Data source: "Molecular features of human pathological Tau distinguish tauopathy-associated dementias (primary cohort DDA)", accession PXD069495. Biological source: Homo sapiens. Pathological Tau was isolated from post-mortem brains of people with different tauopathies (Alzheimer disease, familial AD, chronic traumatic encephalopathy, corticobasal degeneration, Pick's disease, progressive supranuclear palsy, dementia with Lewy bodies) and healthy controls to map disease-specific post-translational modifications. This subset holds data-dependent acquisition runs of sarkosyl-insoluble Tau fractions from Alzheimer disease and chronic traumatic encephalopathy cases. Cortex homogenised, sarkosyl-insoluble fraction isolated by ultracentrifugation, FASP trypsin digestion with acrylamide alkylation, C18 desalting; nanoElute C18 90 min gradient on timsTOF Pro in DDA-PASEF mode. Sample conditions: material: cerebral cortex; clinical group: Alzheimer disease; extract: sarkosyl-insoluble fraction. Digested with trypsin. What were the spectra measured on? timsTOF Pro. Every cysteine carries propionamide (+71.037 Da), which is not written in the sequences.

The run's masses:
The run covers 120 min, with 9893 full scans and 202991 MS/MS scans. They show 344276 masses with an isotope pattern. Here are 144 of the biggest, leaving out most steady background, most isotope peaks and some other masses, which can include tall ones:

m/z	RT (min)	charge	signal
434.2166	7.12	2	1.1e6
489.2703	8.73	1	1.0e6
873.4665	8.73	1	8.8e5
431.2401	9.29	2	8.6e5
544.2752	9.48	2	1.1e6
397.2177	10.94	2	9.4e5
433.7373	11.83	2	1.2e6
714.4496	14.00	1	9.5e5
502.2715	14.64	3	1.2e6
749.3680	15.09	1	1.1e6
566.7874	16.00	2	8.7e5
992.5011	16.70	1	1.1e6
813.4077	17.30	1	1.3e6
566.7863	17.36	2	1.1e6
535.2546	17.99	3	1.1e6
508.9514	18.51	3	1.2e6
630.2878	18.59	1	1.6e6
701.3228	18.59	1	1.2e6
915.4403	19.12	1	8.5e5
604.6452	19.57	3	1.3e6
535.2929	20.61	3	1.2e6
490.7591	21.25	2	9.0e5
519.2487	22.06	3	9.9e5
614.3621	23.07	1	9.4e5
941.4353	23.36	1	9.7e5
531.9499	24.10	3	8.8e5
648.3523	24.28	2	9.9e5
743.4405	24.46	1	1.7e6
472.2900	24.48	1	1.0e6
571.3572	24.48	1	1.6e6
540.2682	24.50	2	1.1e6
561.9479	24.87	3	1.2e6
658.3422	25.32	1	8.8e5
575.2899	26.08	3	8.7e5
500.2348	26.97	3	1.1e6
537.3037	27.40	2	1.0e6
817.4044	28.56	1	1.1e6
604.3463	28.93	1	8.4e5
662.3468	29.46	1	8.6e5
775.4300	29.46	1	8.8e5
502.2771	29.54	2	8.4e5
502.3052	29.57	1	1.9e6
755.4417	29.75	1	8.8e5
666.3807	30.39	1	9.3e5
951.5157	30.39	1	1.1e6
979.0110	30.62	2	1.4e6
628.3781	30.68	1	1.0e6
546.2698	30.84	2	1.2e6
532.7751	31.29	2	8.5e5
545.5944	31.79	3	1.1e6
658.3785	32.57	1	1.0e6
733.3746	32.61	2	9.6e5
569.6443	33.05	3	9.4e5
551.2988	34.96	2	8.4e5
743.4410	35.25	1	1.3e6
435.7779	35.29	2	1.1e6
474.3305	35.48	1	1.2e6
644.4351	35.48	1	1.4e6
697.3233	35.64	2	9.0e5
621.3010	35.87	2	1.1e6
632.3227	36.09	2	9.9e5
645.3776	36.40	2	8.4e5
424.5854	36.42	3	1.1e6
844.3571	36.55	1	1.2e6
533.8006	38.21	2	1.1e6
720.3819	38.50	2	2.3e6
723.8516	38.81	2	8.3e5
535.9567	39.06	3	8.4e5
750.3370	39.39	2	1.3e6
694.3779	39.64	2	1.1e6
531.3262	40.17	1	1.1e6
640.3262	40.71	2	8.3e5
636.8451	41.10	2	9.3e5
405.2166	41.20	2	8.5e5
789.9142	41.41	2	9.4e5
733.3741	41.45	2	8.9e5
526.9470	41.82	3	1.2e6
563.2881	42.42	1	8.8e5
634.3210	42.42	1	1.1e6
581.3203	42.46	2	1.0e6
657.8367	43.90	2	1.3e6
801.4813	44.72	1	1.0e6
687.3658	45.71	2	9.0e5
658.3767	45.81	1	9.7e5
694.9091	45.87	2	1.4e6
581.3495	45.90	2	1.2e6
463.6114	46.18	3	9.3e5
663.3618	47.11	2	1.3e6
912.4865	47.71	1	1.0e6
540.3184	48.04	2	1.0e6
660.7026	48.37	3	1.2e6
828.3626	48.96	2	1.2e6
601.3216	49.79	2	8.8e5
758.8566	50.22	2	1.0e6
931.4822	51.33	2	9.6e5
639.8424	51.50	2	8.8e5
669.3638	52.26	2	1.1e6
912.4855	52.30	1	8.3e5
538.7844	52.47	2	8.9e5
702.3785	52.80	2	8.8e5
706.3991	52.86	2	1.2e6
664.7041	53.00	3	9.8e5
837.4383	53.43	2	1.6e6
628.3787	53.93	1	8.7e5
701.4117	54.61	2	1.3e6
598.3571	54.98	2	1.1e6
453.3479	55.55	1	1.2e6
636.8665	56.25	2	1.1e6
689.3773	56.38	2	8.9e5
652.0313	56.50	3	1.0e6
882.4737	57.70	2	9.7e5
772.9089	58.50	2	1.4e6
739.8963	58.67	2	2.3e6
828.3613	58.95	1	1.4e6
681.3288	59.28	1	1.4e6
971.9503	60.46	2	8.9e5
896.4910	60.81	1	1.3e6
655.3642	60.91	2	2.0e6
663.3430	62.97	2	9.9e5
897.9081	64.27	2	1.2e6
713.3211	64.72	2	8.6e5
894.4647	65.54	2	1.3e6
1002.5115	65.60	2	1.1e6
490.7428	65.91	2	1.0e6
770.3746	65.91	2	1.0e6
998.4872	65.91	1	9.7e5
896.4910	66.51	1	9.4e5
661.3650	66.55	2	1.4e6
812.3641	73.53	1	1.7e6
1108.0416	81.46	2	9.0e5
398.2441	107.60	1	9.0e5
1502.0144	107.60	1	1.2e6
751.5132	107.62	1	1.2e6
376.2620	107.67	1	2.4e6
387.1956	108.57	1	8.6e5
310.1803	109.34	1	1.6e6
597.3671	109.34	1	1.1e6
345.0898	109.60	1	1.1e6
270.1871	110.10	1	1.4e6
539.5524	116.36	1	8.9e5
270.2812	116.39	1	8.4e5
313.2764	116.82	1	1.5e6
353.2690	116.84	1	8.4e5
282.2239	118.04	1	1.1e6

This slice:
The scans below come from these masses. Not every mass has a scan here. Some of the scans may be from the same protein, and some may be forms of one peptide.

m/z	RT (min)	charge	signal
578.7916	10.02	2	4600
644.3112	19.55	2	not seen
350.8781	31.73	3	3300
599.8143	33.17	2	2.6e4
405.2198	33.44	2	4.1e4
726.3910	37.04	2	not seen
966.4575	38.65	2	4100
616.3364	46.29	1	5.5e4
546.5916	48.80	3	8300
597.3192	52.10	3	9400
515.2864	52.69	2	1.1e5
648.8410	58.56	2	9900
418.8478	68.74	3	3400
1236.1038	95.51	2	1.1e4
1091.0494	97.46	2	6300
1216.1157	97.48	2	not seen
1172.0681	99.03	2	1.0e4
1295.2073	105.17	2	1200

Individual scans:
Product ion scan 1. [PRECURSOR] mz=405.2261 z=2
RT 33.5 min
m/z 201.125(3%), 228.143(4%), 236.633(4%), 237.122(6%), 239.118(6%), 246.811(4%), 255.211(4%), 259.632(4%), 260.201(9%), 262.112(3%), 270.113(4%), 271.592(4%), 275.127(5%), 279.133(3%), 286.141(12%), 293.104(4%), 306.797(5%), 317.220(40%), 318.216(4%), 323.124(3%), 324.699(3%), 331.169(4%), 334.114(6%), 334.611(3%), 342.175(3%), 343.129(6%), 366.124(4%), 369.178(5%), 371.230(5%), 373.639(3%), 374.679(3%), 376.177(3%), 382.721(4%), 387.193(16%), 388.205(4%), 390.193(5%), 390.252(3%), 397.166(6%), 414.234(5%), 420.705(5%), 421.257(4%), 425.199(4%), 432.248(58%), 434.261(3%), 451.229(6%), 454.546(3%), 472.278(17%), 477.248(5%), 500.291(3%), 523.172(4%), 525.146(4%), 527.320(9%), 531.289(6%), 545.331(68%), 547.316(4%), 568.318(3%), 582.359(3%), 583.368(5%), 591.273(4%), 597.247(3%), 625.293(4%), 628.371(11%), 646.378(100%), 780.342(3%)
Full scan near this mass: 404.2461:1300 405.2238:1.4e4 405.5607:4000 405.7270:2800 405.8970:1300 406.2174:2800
Matched peaks: y(2)+ at 260.201 | y(3)+ at 317.220 | y(4)+ at 432.248 | y(5)+ at 545.331 | y(6)+ at 646.378 | y(4)-H2O+ at 414.234 | y(5)-H2O+ at 527.320 | y(6)-H2O+ at 628.371 | a(2)+ at 237.122 | internal-IDG at 286.141 | internal-TIDG at 387.193
Leading candidate: YTIDGLK
Confidence in the match: confident, 99%
From: Serine/threonine-protein kinase DCLK1 (DCLK1, O15075)

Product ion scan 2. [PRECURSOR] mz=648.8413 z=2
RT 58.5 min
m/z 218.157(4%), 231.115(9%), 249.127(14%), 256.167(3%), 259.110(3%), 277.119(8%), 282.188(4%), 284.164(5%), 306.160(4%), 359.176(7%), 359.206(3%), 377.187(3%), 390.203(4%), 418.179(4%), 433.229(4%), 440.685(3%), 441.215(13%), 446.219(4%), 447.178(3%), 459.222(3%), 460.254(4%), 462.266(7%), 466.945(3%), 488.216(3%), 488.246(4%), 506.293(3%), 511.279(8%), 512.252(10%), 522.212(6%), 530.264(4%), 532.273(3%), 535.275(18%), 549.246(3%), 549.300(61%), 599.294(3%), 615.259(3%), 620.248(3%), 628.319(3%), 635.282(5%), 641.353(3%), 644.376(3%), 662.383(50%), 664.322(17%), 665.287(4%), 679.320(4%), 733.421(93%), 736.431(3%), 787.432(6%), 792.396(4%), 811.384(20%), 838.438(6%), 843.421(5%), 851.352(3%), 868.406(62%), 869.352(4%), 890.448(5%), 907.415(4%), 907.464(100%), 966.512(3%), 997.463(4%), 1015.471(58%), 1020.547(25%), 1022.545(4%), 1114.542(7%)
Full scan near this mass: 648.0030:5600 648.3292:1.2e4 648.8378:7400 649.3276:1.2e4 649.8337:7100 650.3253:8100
Matched peaks: y(4)+ at 462.266 | y(5)+ at 549.300 | y(6)+ at 662.383 | y(7)+ at 733.421 | y(8)+ at 907.464 | y(9)+ at 1020.547 | b(2)+ at 277.119 | b(3)+ at 390.203 | b(5)+ at 635.282 | y(5)-NH3+ at 532.273 | y(6)-H2O+ at 644.376 | y(8)-NH3+ at 890.448 | b(2)-H2O+ at 259.110 | a(2)+ at 249.127 | internal-ICA at 359.176
Leading candidate: EFICALSVTSR
Confidence in the match: confident, 99%
From: Hippocalcin-like protein 4 (HPCAL4, Q9UM19)

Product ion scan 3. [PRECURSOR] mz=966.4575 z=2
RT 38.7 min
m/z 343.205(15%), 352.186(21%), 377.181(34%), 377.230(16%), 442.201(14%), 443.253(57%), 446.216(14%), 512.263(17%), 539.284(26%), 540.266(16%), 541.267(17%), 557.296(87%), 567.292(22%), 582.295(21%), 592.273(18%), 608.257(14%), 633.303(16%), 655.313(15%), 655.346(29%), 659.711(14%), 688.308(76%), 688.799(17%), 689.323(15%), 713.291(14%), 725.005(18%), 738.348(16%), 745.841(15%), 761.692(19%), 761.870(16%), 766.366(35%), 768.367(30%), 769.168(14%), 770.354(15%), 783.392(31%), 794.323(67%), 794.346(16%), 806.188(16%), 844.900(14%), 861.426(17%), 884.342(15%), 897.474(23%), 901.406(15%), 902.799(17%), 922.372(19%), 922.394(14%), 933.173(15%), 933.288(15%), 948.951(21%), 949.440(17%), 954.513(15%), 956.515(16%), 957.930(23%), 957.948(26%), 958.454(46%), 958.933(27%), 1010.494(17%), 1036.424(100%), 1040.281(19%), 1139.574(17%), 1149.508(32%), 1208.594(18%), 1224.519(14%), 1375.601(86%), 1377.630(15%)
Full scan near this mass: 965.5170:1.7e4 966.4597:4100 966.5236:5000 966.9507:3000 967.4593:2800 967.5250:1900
Matched peaks: y(3)+ at 377.181 | y(5)+ at 592.273 | y(7)+ at 794.323 | y(8)+ at 922.394 | y(9)+ at 1036.424 | y(10)+ at 1149.508 | y(12)+ at 1375.601 | y(12)++ at 688.308 | b(4)+ at 443.253 | b(5)+ at 557.296 | b(7)+ at 783.392 | y(16)-NH3++ at 901.406 | b(5)-H2O+ at 539.284 | b(5)-NH3+ at 540.266 | b(7)-NH3+ at 766.366 | b(11)-NH3+ at 1208.594 | precursor-NH3++ at 957.930 | internal-PEINQ at 582.295
Leading candidate: LLDTNPEINQSDSQDSR
Confidence in the match: confident, 99%
From: E3 ubiquitin-protein ligase TRIP12 (TRIP12, Q14669)

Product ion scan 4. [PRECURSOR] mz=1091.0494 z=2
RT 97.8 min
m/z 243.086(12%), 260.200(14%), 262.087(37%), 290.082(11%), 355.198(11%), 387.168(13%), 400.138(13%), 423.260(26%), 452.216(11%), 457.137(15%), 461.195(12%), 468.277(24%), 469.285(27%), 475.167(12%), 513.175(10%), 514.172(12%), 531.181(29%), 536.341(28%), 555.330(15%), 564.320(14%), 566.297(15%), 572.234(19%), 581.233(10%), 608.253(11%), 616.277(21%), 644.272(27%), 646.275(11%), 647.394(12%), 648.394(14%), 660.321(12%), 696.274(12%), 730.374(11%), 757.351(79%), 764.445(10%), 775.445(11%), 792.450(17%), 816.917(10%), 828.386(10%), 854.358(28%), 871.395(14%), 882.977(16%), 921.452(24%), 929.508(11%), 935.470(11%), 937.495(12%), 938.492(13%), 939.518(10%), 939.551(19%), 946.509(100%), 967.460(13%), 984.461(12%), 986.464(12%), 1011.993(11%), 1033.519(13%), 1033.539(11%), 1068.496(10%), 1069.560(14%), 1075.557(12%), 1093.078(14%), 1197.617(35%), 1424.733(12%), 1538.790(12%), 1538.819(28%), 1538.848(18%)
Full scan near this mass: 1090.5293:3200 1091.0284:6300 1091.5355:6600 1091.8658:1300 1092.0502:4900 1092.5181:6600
Matched peaks: y(2)+ at 260.200 | y(3)+ at 423.260 | y(4)+ at 536.341 | y(6)+ at 792.450 | y(7)+ at 939.518 | y(9)+ at 1197.617 | y(11)+ at 1424.733 | y(16)++ at 946.509 | y(17)++ at 1033.539 | b(2)+ at 290.082 | b(5)+ at 531.181 | b(6)+ at 644.272 | b(7)+ at 757.351 | b(8)+ at 871.395 | y(6)-NH3+ at 775.445 | y(16)-H2O++ at 937.495 | b(5)-H2O+ at 513.175 | b(8)-NH3+ at 854.358 | b(9)-NH3+ at 967.460 | a(2)+ at 262.087 | a(6)+ at 616.277 | internal-PSGI at 355.198 | internal-PSGIL at 468.277
Leading candidate: DCPSGILNLEEFQQLYIK
Confidence in the match: confident, 99%
From: Hippocalcin-like protein 4 (HPCAL4, Q9UM19)

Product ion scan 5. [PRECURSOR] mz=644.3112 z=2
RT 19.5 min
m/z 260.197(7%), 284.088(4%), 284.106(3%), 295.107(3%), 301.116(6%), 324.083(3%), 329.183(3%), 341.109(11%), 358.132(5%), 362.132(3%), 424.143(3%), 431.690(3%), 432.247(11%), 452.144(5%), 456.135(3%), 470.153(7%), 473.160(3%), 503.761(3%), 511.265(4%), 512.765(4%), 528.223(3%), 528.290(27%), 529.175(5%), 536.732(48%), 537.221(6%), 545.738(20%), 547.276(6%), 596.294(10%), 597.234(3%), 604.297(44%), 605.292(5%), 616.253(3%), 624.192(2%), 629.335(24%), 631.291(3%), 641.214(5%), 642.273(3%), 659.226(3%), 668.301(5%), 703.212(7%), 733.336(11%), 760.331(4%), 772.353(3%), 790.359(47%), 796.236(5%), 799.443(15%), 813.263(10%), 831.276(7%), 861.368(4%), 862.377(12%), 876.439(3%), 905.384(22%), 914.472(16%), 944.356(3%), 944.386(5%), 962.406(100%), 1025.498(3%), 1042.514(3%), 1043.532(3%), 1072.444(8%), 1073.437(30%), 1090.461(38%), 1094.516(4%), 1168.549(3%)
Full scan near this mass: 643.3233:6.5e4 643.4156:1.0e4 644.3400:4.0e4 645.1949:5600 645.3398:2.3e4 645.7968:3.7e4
Matched peaks: y(4)+ at 528.290 | y(5)+ at 629.335 | y(7)+ at 799.443 | y(8)+ at 914.472 | b(7)+ at 760.331 | y(4)-NH3+ at 511.265 | y(9)-NH3+ at 1025.498 | y(9)-H2O++ at 512.765 | b(5)-NH3+ at 529.175
Leading candidate: MNQDGLTPQQR
Confidence in the match: confident, 99%
From: Hippocalcin-like protein 4 (HPCAL4, Q9UM19)

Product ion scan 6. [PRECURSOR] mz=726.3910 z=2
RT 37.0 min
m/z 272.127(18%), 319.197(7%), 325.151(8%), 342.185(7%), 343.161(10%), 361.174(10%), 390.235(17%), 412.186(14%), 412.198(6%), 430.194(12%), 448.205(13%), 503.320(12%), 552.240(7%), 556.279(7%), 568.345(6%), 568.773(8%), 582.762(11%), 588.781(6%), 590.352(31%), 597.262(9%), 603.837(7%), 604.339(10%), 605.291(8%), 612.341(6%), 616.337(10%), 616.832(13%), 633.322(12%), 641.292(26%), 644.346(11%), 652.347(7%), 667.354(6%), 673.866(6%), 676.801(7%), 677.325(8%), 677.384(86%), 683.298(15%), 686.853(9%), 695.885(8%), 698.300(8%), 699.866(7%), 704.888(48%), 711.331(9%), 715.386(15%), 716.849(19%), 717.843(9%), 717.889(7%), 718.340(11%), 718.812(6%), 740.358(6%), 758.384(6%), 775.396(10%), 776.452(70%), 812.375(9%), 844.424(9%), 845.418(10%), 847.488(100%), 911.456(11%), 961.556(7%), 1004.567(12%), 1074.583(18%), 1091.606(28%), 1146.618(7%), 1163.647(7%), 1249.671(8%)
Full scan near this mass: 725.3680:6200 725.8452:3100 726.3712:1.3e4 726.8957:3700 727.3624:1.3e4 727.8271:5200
Matched peaks: y(3)+ at 319.197 | y(4)+ at 390.235 | y(5)+ at 503.320 | y(6)+ at 590.352 | y(7)+ at 677.384 | y(8)+ at 776.452 | y(9)+ at 847.488 | y(10)+ at 1004.567 | y(11)+ at 1091.606 | y(13)+ at 1249.671 | b(4)+ at 361.174 | b(5)+ at 448.205 | b(6)+ at 605.291 | b(8)+ at 775.396 | y(11)-NH3+ at 1074.583 | y(13)-H2O++ at 616.337 | y(13)-NH3++ at 616.832 | y(14)-NH3++ at 667.354 | b(3)-H2O+ at 272.127 | b(4)-H2O+ at 343.161 | b(5)-H2O+ at 430.194 | b(9)-H2O+ at 844.424
Leading candidate: TTSASR(cit)AVSSLATAK
Confidence in the match: probable, 90%
From: Serine/threonine-protein kinase DCLK1 (DCLK1, O15075)

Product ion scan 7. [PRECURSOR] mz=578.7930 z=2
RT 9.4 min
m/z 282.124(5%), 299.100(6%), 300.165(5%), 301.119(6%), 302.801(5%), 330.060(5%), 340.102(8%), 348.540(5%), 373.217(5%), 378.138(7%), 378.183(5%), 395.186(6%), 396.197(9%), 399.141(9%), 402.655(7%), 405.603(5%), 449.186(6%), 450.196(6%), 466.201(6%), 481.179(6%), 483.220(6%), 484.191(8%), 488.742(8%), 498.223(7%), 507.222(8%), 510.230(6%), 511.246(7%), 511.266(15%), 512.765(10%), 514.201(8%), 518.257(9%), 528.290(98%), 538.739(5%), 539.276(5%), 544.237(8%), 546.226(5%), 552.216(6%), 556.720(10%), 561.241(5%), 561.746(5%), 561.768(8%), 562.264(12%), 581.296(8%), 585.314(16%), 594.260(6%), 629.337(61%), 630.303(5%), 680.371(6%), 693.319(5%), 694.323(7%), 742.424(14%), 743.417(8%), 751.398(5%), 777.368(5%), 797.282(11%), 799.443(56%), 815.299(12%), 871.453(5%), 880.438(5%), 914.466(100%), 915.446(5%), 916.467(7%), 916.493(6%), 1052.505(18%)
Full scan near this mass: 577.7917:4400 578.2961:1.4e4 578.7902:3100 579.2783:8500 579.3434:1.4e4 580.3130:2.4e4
Compared with scan 5, the neutral mass is about 131.04 Da lighter. The peaks in common include that scan's y(4)+, y(5)+, y(7)+ and y(8)+.
Matched peaks: y(4)+ at 528.290 | y(5)+ at 629.337 | y(6)+ at 742.424 | y(7)+ at 799.443 | y(8)+ at 914.466 | y(4)-NH3+ at 511.266 | y(9)-H2O++ at 512.765 | b(5)-H2O+ at 510.230
Leading candidate: NQDGLTPQQR
Confidence in the match: confident, 99%
From: Hippocalcin-like protein 4 (HPCAL4, Q9UM19)

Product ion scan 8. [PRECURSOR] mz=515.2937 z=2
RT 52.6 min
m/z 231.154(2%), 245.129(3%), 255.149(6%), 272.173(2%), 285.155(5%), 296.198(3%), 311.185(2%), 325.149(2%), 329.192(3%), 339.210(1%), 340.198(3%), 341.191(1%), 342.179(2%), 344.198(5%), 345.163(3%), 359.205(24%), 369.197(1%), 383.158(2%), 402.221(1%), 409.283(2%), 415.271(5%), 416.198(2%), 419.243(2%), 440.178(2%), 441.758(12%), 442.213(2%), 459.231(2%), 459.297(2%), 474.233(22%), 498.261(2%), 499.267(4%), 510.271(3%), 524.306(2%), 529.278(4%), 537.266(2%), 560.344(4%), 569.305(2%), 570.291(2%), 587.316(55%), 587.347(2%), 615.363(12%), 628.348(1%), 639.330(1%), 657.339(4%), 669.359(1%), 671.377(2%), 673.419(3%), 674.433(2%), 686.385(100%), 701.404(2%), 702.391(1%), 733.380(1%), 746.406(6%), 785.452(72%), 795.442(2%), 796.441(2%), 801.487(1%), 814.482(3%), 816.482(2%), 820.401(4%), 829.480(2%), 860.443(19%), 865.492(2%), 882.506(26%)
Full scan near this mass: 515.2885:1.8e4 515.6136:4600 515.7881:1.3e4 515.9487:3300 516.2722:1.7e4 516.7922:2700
Matched peaks: y(2)+ at 272.173 | y(3)+ at 359.205 | y(6)+ at 686.385 | y(7)+ at 785.452 | b(2)+ at 245.129 | b(3)+ at 344.198 | b(4)+ at 459.231 | b(6)+ at 671.377 | y(2)-NH3+ at 255.149 | y(3)-H2O+ at 341.191 | y(3)-NH3+ at 342.179 | y(6)-NH3+ at 669.359
Leading candidate: MLVDLVSPR
Confidence in the match: confident, 98%
From: Olfactory receptor 10A7 (OR10A7, Q8NGE5)

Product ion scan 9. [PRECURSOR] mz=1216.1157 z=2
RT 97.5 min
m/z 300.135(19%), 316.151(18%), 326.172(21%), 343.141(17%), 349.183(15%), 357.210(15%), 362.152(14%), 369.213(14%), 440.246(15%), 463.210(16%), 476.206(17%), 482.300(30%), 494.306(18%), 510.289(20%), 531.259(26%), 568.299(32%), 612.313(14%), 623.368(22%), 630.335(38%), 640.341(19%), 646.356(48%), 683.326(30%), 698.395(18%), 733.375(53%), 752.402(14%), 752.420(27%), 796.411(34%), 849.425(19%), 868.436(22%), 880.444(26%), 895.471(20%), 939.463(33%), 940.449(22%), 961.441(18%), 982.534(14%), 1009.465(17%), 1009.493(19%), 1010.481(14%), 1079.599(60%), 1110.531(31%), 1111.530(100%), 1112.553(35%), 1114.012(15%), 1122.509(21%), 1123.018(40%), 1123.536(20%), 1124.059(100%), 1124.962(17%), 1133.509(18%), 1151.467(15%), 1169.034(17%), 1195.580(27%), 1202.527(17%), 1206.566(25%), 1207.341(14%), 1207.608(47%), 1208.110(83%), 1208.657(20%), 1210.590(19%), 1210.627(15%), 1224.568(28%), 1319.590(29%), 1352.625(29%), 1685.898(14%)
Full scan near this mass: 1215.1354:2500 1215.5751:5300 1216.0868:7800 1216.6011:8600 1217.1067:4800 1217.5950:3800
Matched peaks: y(6)+ at 733.375 | y(7)+ at 880.444 | y(8)+ at 1009.493 | y(9)+ at 1110.531 | y(10)+ at 1224.568 | y(11)+ at 1352.625 | y(19)++ at 1124.059 | b(5)+ at 510.289 | b(6)+ at 623.368 | b(7)+ at 752.420 | b(10)+ at 1079.599 | y(10)-H2O+ at 1206.566 | b(8)-H2O+ at 849.425 | a(5)+ at 482.300 | precursor-NH3++ at 1207.608 | internal-PEV at 326.172 | internal-PEVLE at 568.299 | internal-PEVLED at 683.326 | precursor-NH3++ isotope at 1208.110
Leading candidate: LAPEVLEDLVQNTEFSEQELK
Confidence in the match: confident, 99%
From: Hippocalcin-like protein 4 (HPCAL4, Q9UM19)

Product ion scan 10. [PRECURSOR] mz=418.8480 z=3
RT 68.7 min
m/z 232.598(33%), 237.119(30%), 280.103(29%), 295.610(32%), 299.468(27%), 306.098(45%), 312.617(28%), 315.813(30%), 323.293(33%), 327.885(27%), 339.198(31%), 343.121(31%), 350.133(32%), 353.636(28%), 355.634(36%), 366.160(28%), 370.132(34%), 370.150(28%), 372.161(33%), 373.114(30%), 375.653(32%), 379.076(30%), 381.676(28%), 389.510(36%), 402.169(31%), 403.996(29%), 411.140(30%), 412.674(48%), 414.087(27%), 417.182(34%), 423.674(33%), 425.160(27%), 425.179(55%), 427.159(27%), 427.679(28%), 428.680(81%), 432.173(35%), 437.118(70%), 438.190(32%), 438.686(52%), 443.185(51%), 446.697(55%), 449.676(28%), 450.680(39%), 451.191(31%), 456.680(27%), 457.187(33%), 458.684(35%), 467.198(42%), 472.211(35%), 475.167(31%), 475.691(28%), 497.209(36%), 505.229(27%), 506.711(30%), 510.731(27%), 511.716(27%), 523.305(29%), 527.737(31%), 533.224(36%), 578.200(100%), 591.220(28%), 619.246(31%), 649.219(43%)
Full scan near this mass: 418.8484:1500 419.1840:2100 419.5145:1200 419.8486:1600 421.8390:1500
Matched peaks: y(10)++ at 511.716
Leading candidate: SGSGSESTGAEER via the M+1 peak
Confidence in the match: possible, 60%
Runners-up: none of these - possible, 40%
From: E3 ubiquitin-protein ligase TRIP12 (TRIP12, Q14669), if the peptide is right

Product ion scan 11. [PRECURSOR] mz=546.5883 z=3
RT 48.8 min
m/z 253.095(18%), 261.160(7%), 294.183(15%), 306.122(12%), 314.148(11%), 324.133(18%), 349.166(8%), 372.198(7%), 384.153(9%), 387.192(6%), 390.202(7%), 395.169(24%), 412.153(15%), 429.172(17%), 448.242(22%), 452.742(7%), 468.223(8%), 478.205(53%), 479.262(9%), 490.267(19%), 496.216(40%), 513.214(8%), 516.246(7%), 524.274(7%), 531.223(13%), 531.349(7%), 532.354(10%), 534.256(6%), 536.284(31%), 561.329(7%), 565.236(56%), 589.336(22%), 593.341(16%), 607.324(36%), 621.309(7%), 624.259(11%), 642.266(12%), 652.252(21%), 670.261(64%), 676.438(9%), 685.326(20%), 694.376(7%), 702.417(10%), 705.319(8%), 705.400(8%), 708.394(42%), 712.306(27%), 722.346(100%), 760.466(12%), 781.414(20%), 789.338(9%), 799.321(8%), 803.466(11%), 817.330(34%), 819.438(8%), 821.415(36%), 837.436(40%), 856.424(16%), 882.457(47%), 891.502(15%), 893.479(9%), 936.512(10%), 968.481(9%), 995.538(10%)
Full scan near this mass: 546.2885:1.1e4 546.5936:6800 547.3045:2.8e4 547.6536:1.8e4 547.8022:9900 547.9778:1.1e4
Matched peaks: y(2)+ at 294.183 | y(4)+ at 479.262 | y(5)+ at 536.284 | y(6)+ at 607.324 | y(7)+ at 722.346 | y(8)+ at 821.415 | y(9)+ at 968.481 | b(2)+ at 253.095 | b(3)+ at 324.133 | b(4)+ at 395.169 | b(5)+ at 496.216 | b(6)+ at 670.261 | b(7)+ at 817.330 | y(7)-NH3+ at 705.319 | b(3)-H2O+ at 306.122 | b(5)-H2O+ at 478.205 | b(6)-H2O+ at 652.252 | b(7)-H2O+ at 799.321 | a(5)+ at 468.223 | a(6)+ at 642.266 | a(7)+ at 789.338 | internal-AGNA at 314.148
Leading candidate: HDAATCFVDAGNAFK
Confidence in the match: confident, 99%
From: Alpha-soluble NSF attachment protein (NAPA, P54920)
Looks chimeric with: KVPQVSTPTLVEVSR (3+, m/z 547.32): y(4)+ at 490.267 | y(5)+ at 589.336 | y(6)+ at 702.417 | y(7)+ at 803.466

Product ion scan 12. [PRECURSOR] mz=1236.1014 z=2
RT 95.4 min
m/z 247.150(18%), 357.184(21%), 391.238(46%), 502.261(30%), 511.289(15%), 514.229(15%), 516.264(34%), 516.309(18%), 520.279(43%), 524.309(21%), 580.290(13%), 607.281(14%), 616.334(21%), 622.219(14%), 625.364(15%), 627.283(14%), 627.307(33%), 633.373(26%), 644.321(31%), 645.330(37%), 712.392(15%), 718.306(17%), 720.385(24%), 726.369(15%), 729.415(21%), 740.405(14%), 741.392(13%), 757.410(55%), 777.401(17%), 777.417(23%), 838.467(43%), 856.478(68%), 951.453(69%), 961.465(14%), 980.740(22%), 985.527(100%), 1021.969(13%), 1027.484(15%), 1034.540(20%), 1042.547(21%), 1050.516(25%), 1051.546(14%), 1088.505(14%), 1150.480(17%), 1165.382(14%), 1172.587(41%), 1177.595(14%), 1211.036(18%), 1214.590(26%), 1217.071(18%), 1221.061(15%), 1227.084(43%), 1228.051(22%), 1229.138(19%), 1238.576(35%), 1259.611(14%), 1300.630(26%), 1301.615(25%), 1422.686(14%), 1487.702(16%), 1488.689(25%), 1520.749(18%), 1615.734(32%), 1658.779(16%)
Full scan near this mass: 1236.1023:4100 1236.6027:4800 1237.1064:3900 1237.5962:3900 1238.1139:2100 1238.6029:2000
Matched peaks: y(3)+ at 391.238 | y(4)+ at 520.279 | y(5)+ at 633.373 | y(6)+ at 720.385 | y(7)+ at 777.417 | y(8)+ at 951.453 | y(9)+ at 1050.516 | y(11)+ at 1300.630 | y(14)+ at 1615.734 | b(5)+ at 516.264 | b(6)+ at 644.321 | b(7)+ at 757.410 | b(8)+ at 856.478 | b(9)+ at 985.527 | b(10)+ at 1042.547 | b(14)+ at 1520.749 | y(4)-H2O+ at 502.261 | y(5)-NH3+ at 616.334 | y(18)-NH3++ at 1027.484 | b(6)-NH3+ at 627.307 | b(8)-H2O+ at 838.467 | a(7)+ at 729.415 | precursor-H2O++ at 1227.084
Leading candidate: ISSLDQLVEGESYVCGSIEPFK
Confidence in the match: confident, 99%
From: Serine/threonine-protein kinase DCLK1 (DCLK1, O15075)

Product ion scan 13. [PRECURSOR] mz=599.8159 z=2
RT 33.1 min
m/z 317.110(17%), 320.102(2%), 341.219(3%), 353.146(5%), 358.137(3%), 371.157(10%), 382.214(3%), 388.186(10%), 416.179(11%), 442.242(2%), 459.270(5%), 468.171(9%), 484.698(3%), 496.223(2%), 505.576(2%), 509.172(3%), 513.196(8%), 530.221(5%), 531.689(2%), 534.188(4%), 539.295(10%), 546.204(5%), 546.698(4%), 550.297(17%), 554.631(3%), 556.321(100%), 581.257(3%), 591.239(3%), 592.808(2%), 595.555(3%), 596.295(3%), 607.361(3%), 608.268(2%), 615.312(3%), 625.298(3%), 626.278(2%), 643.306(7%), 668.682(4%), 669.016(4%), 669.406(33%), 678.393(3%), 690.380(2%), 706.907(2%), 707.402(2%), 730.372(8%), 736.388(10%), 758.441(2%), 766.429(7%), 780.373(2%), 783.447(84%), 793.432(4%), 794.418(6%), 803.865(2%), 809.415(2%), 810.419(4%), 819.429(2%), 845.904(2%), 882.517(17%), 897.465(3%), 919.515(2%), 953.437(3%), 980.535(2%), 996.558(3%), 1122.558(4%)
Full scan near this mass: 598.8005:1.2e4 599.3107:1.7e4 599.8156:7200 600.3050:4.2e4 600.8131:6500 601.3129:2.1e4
Matched peaks: y(4)+ at 459.270 | y(5)+ at 556.321 | y(6)+ at 669.406 | y(7)+ at 783.447 | y(8)+ at 882.517 | y(9)+ at 996.558 | b(3)+ at 317.110 | b(4)+ at 416.179 | b(5)+ at 530.221 | b(6)+ at 643.306 | y(4)-NH3+ at 442.242 | y(5)-NH3+ at 539.295 | y(7)-NH3+ at 766.429 | b(5)-NH3+ at 513.196 | b(6)-H2O+ at 625.298 | b(6)-NH3+ at 626.278 | a(4)+ at 388.186 | a(6)+ at 615.312
Leading candidate: SDNVNLPQGVR
Confidence in the match: confident, 99%
From: Serine/threonine-protein kinase DCLK1 (DCLK1, O15075) (or a close relative)

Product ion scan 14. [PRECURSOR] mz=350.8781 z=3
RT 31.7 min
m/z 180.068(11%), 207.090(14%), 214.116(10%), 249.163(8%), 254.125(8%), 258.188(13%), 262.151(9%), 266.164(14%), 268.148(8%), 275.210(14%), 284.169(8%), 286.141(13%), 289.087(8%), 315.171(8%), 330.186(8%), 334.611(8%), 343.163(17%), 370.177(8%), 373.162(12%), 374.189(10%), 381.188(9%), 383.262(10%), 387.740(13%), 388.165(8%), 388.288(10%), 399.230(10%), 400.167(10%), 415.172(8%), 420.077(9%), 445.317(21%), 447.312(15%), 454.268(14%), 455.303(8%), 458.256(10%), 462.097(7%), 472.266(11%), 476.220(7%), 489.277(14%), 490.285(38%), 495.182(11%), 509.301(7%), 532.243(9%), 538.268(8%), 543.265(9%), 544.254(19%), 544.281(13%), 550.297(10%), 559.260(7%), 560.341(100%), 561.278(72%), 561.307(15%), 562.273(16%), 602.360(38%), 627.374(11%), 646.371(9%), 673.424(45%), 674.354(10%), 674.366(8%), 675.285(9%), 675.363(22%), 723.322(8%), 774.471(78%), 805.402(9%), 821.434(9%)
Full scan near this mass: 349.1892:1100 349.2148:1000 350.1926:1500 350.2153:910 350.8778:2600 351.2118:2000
Matched peaks: y(2)+ at 275.210 | y(3)+ at 388.288 | y(4)+ at 445.317 | y(5)+ at 560.341 | y(6)+ at 673.424 | y(7)+ at 774.471 | y(7)++ at 387.740 | a(2)+ at 249.163 | internal-IDG at 286.141
Leading candidate: IYTIDGLKK
Confidence in the match: confident, 99%
From: Serine/threonine-protein kinase DCLK1 (DCLK1, O15075)

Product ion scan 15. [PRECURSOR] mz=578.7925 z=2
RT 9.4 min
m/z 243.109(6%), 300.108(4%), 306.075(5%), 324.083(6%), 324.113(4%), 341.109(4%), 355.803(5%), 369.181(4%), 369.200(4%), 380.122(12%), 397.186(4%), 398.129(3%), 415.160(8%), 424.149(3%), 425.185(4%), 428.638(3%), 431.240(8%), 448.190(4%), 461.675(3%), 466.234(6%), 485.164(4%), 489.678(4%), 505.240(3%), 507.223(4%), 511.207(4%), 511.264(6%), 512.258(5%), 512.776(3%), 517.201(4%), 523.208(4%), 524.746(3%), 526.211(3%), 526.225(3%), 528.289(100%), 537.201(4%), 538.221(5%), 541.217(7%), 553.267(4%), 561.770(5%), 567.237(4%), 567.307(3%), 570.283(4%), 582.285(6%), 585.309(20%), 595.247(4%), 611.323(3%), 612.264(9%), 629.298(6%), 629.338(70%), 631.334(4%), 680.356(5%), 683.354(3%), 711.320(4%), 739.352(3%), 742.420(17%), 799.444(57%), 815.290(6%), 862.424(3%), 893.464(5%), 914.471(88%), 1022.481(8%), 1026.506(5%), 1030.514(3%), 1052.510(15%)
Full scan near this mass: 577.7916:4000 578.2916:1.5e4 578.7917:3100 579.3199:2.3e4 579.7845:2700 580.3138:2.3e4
The same precursor as scan 7 and at about the same time. The peaks in common include scan 7's y(4)+, y(5)+, y(6)+, y(7)+ and y(8)+.
Matched peaks: y(3)+ at 431.240 | y(4)+ at 528.289 | y(5)+ at 629.338 | y(6)+ at 742.420 | y(7)+ at 799.444 | y(8)+ at 914.471 | b(2)+ at 243.109 | b(4)+ at 415.160 | y(4)-NH3+ at 511.264 | y(5)-H2O+ at 611.323 | b(3)-NH3+ at 341.109 | b(4)-NH3+ at 398.129 | b(6)-NH3+ at 612.264 | precursor-NH3++ at 570.283
Leading candidate: NQDGLTPQQR
Confidence in the match: confident, 99%
From: Hippocalcin-like protein 4 (HPCAL4, Q9UM19)

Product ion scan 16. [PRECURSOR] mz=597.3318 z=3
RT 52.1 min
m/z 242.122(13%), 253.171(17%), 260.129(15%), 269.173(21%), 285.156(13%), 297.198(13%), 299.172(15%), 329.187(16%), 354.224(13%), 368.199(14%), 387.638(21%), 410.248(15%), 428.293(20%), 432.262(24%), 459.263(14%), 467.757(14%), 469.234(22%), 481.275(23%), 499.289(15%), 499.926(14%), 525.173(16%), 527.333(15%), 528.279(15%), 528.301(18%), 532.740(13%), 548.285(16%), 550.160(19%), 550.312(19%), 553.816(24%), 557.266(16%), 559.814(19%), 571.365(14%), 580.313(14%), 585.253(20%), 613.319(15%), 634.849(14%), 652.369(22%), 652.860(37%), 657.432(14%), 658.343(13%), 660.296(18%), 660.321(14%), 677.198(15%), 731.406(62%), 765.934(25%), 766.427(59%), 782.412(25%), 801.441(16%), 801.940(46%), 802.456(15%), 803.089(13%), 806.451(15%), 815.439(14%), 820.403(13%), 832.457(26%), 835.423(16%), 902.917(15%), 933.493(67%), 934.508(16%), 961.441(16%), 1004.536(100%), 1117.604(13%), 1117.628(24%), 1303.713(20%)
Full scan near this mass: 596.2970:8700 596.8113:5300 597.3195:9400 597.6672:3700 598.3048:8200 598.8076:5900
Matched peaks: y(3)+ at 432.262 | y(6)+ at 731.406 | y(7)+ at 832.457 | y(8)+ at 933.493 | y(9)+ at 1004.536 | y(10)+ at 1117.628 | y(12)+ at 1303.713 | y(12)++ at 652.369 | y(15)++ at 765.934 | y(16)++ at 801.441 | b(3)+ at 260.129 | y(7)-NH3+ at 815.439 | y(10)-H2O++ at 550.312 | b(6)-H2O+ at 469.234 | internal-AAGV at 299.172
Leading candidate: STAAGVSVIATTALDKER
Confidence in the match: confident, 99%
From: Serine/threonine-protein kinase DCLK1 (DCLK1, O15075)

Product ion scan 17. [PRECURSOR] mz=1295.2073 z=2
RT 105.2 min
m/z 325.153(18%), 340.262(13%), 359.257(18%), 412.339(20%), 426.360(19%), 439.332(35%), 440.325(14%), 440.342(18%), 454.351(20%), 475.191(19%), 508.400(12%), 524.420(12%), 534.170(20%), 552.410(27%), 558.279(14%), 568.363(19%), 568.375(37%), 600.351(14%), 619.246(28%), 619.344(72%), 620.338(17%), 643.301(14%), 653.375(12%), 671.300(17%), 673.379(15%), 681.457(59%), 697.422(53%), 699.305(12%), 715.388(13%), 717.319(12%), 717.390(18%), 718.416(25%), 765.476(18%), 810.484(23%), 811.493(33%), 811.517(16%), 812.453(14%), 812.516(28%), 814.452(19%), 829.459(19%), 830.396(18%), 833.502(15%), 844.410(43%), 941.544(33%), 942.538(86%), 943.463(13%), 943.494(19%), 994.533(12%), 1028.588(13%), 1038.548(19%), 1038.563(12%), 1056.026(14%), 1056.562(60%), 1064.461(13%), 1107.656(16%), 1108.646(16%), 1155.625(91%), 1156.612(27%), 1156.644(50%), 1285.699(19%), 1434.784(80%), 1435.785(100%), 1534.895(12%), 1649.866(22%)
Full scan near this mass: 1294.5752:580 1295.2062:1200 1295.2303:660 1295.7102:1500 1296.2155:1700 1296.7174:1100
Matched peaks: y(5)+ at 619.344 | y(6)+ at 718.416 | y(9)+ at 1107.656 | y(12)+ at 1434.784 | b(4)+ at 439.332 | b(5)+ at 552.410 | b(6)+ at 681.457 | b(7)+ at 810.484 | b(8)+ at 941.544 | b(9)+ at 1056.562 | b(10)+ at 1155.625 | b(9)-H2O+ at 1038.548 | internal-LLI at 340.262 | y(12)+ isotope at 1435.785
Leading candidate: IVLLIEEMDVPTELYLVMELVK
Confidence in the match: probable, 90%
From: Serine/threonine-protein kinase DCLK1 (DCLK1, O15075)

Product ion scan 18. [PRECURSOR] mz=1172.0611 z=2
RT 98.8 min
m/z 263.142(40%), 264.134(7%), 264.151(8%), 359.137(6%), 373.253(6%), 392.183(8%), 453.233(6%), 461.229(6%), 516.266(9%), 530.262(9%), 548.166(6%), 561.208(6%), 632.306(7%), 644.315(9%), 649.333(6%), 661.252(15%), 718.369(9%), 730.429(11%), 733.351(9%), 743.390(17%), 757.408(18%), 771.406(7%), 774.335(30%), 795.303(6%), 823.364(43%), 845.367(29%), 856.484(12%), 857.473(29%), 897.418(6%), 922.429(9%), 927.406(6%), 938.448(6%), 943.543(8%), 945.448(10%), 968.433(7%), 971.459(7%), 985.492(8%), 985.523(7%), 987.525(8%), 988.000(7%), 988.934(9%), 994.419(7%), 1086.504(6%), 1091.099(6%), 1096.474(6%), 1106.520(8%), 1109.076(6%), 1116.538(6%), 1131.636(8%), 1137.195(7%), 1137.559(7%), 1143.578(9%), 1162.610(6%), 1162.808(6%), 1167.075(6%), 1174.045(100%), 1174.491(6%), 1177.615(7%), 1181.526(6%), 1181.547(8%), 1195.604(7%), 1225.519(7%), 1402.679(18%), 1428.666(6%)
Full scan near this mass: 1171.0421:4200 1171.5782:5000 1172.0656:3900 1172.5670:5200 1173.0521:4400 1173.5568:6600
Against scan 12, this peptide measures about 128.08 Da lighter. The peaks in common include scan 12's b(5)+, b(6)+, b(7)+, b(8)+ and b(9)+. Shifted by that mass: scan 12's y(8)+ to 823.364 (y(7)+ here), y(9)+ to 922.429 (y(8)+ here).
Matched peaks: y(2)+ at 263.142 | y(3)+ at 392.183 | y(7)+ at 823.364 | y(8)+ at 922.429 | b(5)+ at 516.266 | b(6)+ at 644.315 | b(7)+ at 757.408 | b(8)+ at 856.484 | b(9)+ at 985.523
Leading candidate: ISSLDQLVEGESYVCGSIEPF
Confidence in the match: probable, 90%
From: Serine/threonine-protein kinase DCLK1 (DCLK1, O15075)

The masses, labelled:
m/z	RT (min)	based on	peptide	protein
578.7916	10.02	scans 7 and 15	NQDGLTPQQR	HPCAL4
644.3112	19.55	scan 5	MNQDGLTPQQR	HPCAL4
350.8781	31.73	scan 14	IYTIDGLKK	DCLK1
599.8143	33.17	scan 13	SDNVNLPQGVR	DCLK1 (or a close relative)
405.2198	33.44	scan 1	YTIDGLK	DCLK1
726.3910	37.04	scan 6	TTSASR(cit)AVSSLATAK	DCLK1
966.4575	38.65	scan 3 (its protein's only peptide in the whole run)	LLDTNPEINQSDSQDSR	TRIP12 (rests on one peptide)
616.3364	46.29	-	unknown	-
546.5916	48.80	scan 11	HDAATCFVDAGNAFK	NAPA
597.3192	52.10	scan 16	STAAGVSVIATTALDKER	DCLK1
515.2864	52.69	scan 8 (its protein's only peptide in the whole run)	MLVDLVSPR	OR10A7 (rests on one peptide)
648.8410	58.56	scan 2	EFICALSVTSR	HPCAL4
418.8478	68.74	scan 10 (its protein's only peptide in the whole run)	SGSGSESTGAEER via the M+1 peak (uncertain)	TRIP12, if the peptide is right (rests on one peptide)
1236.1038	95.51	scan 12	ISSLDQLVEGESYVCGSIEPFK	DCLK1
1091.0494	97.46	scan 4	DCPSGILNLEEFQQLYIK	HPCAL4
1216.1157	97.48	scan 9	LAPEVLEDLVQNTEFSEQELK	HPCAL4
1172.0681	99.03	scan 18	ISSLDQLVEGESYVCGSIEPF	DCLK1
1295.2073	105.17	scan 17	IVLLIEEMDVPTELYLVMELVK	DCLK1

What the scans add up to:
- Scans 1, 6, 12, 13, 14, 16, 17 and 18: 8 peptides of Serine/threonine-protein kinase DCLK1 (DCLK1, O15075). These scans cover residues 96-106, 108-138, 156-170, 448-469 and 677-694 of its 740 residues. 1 of the peptides could also come from a close relative.
- Scans 2, 4, 5, 7, 9 and 15: 5 peptides of Hippocalcin-like protein 4 (HPCAL4, Q9UM19). These scans cover residues 8-28, 37-54, 84-94 and 140-150 of its 191 residues.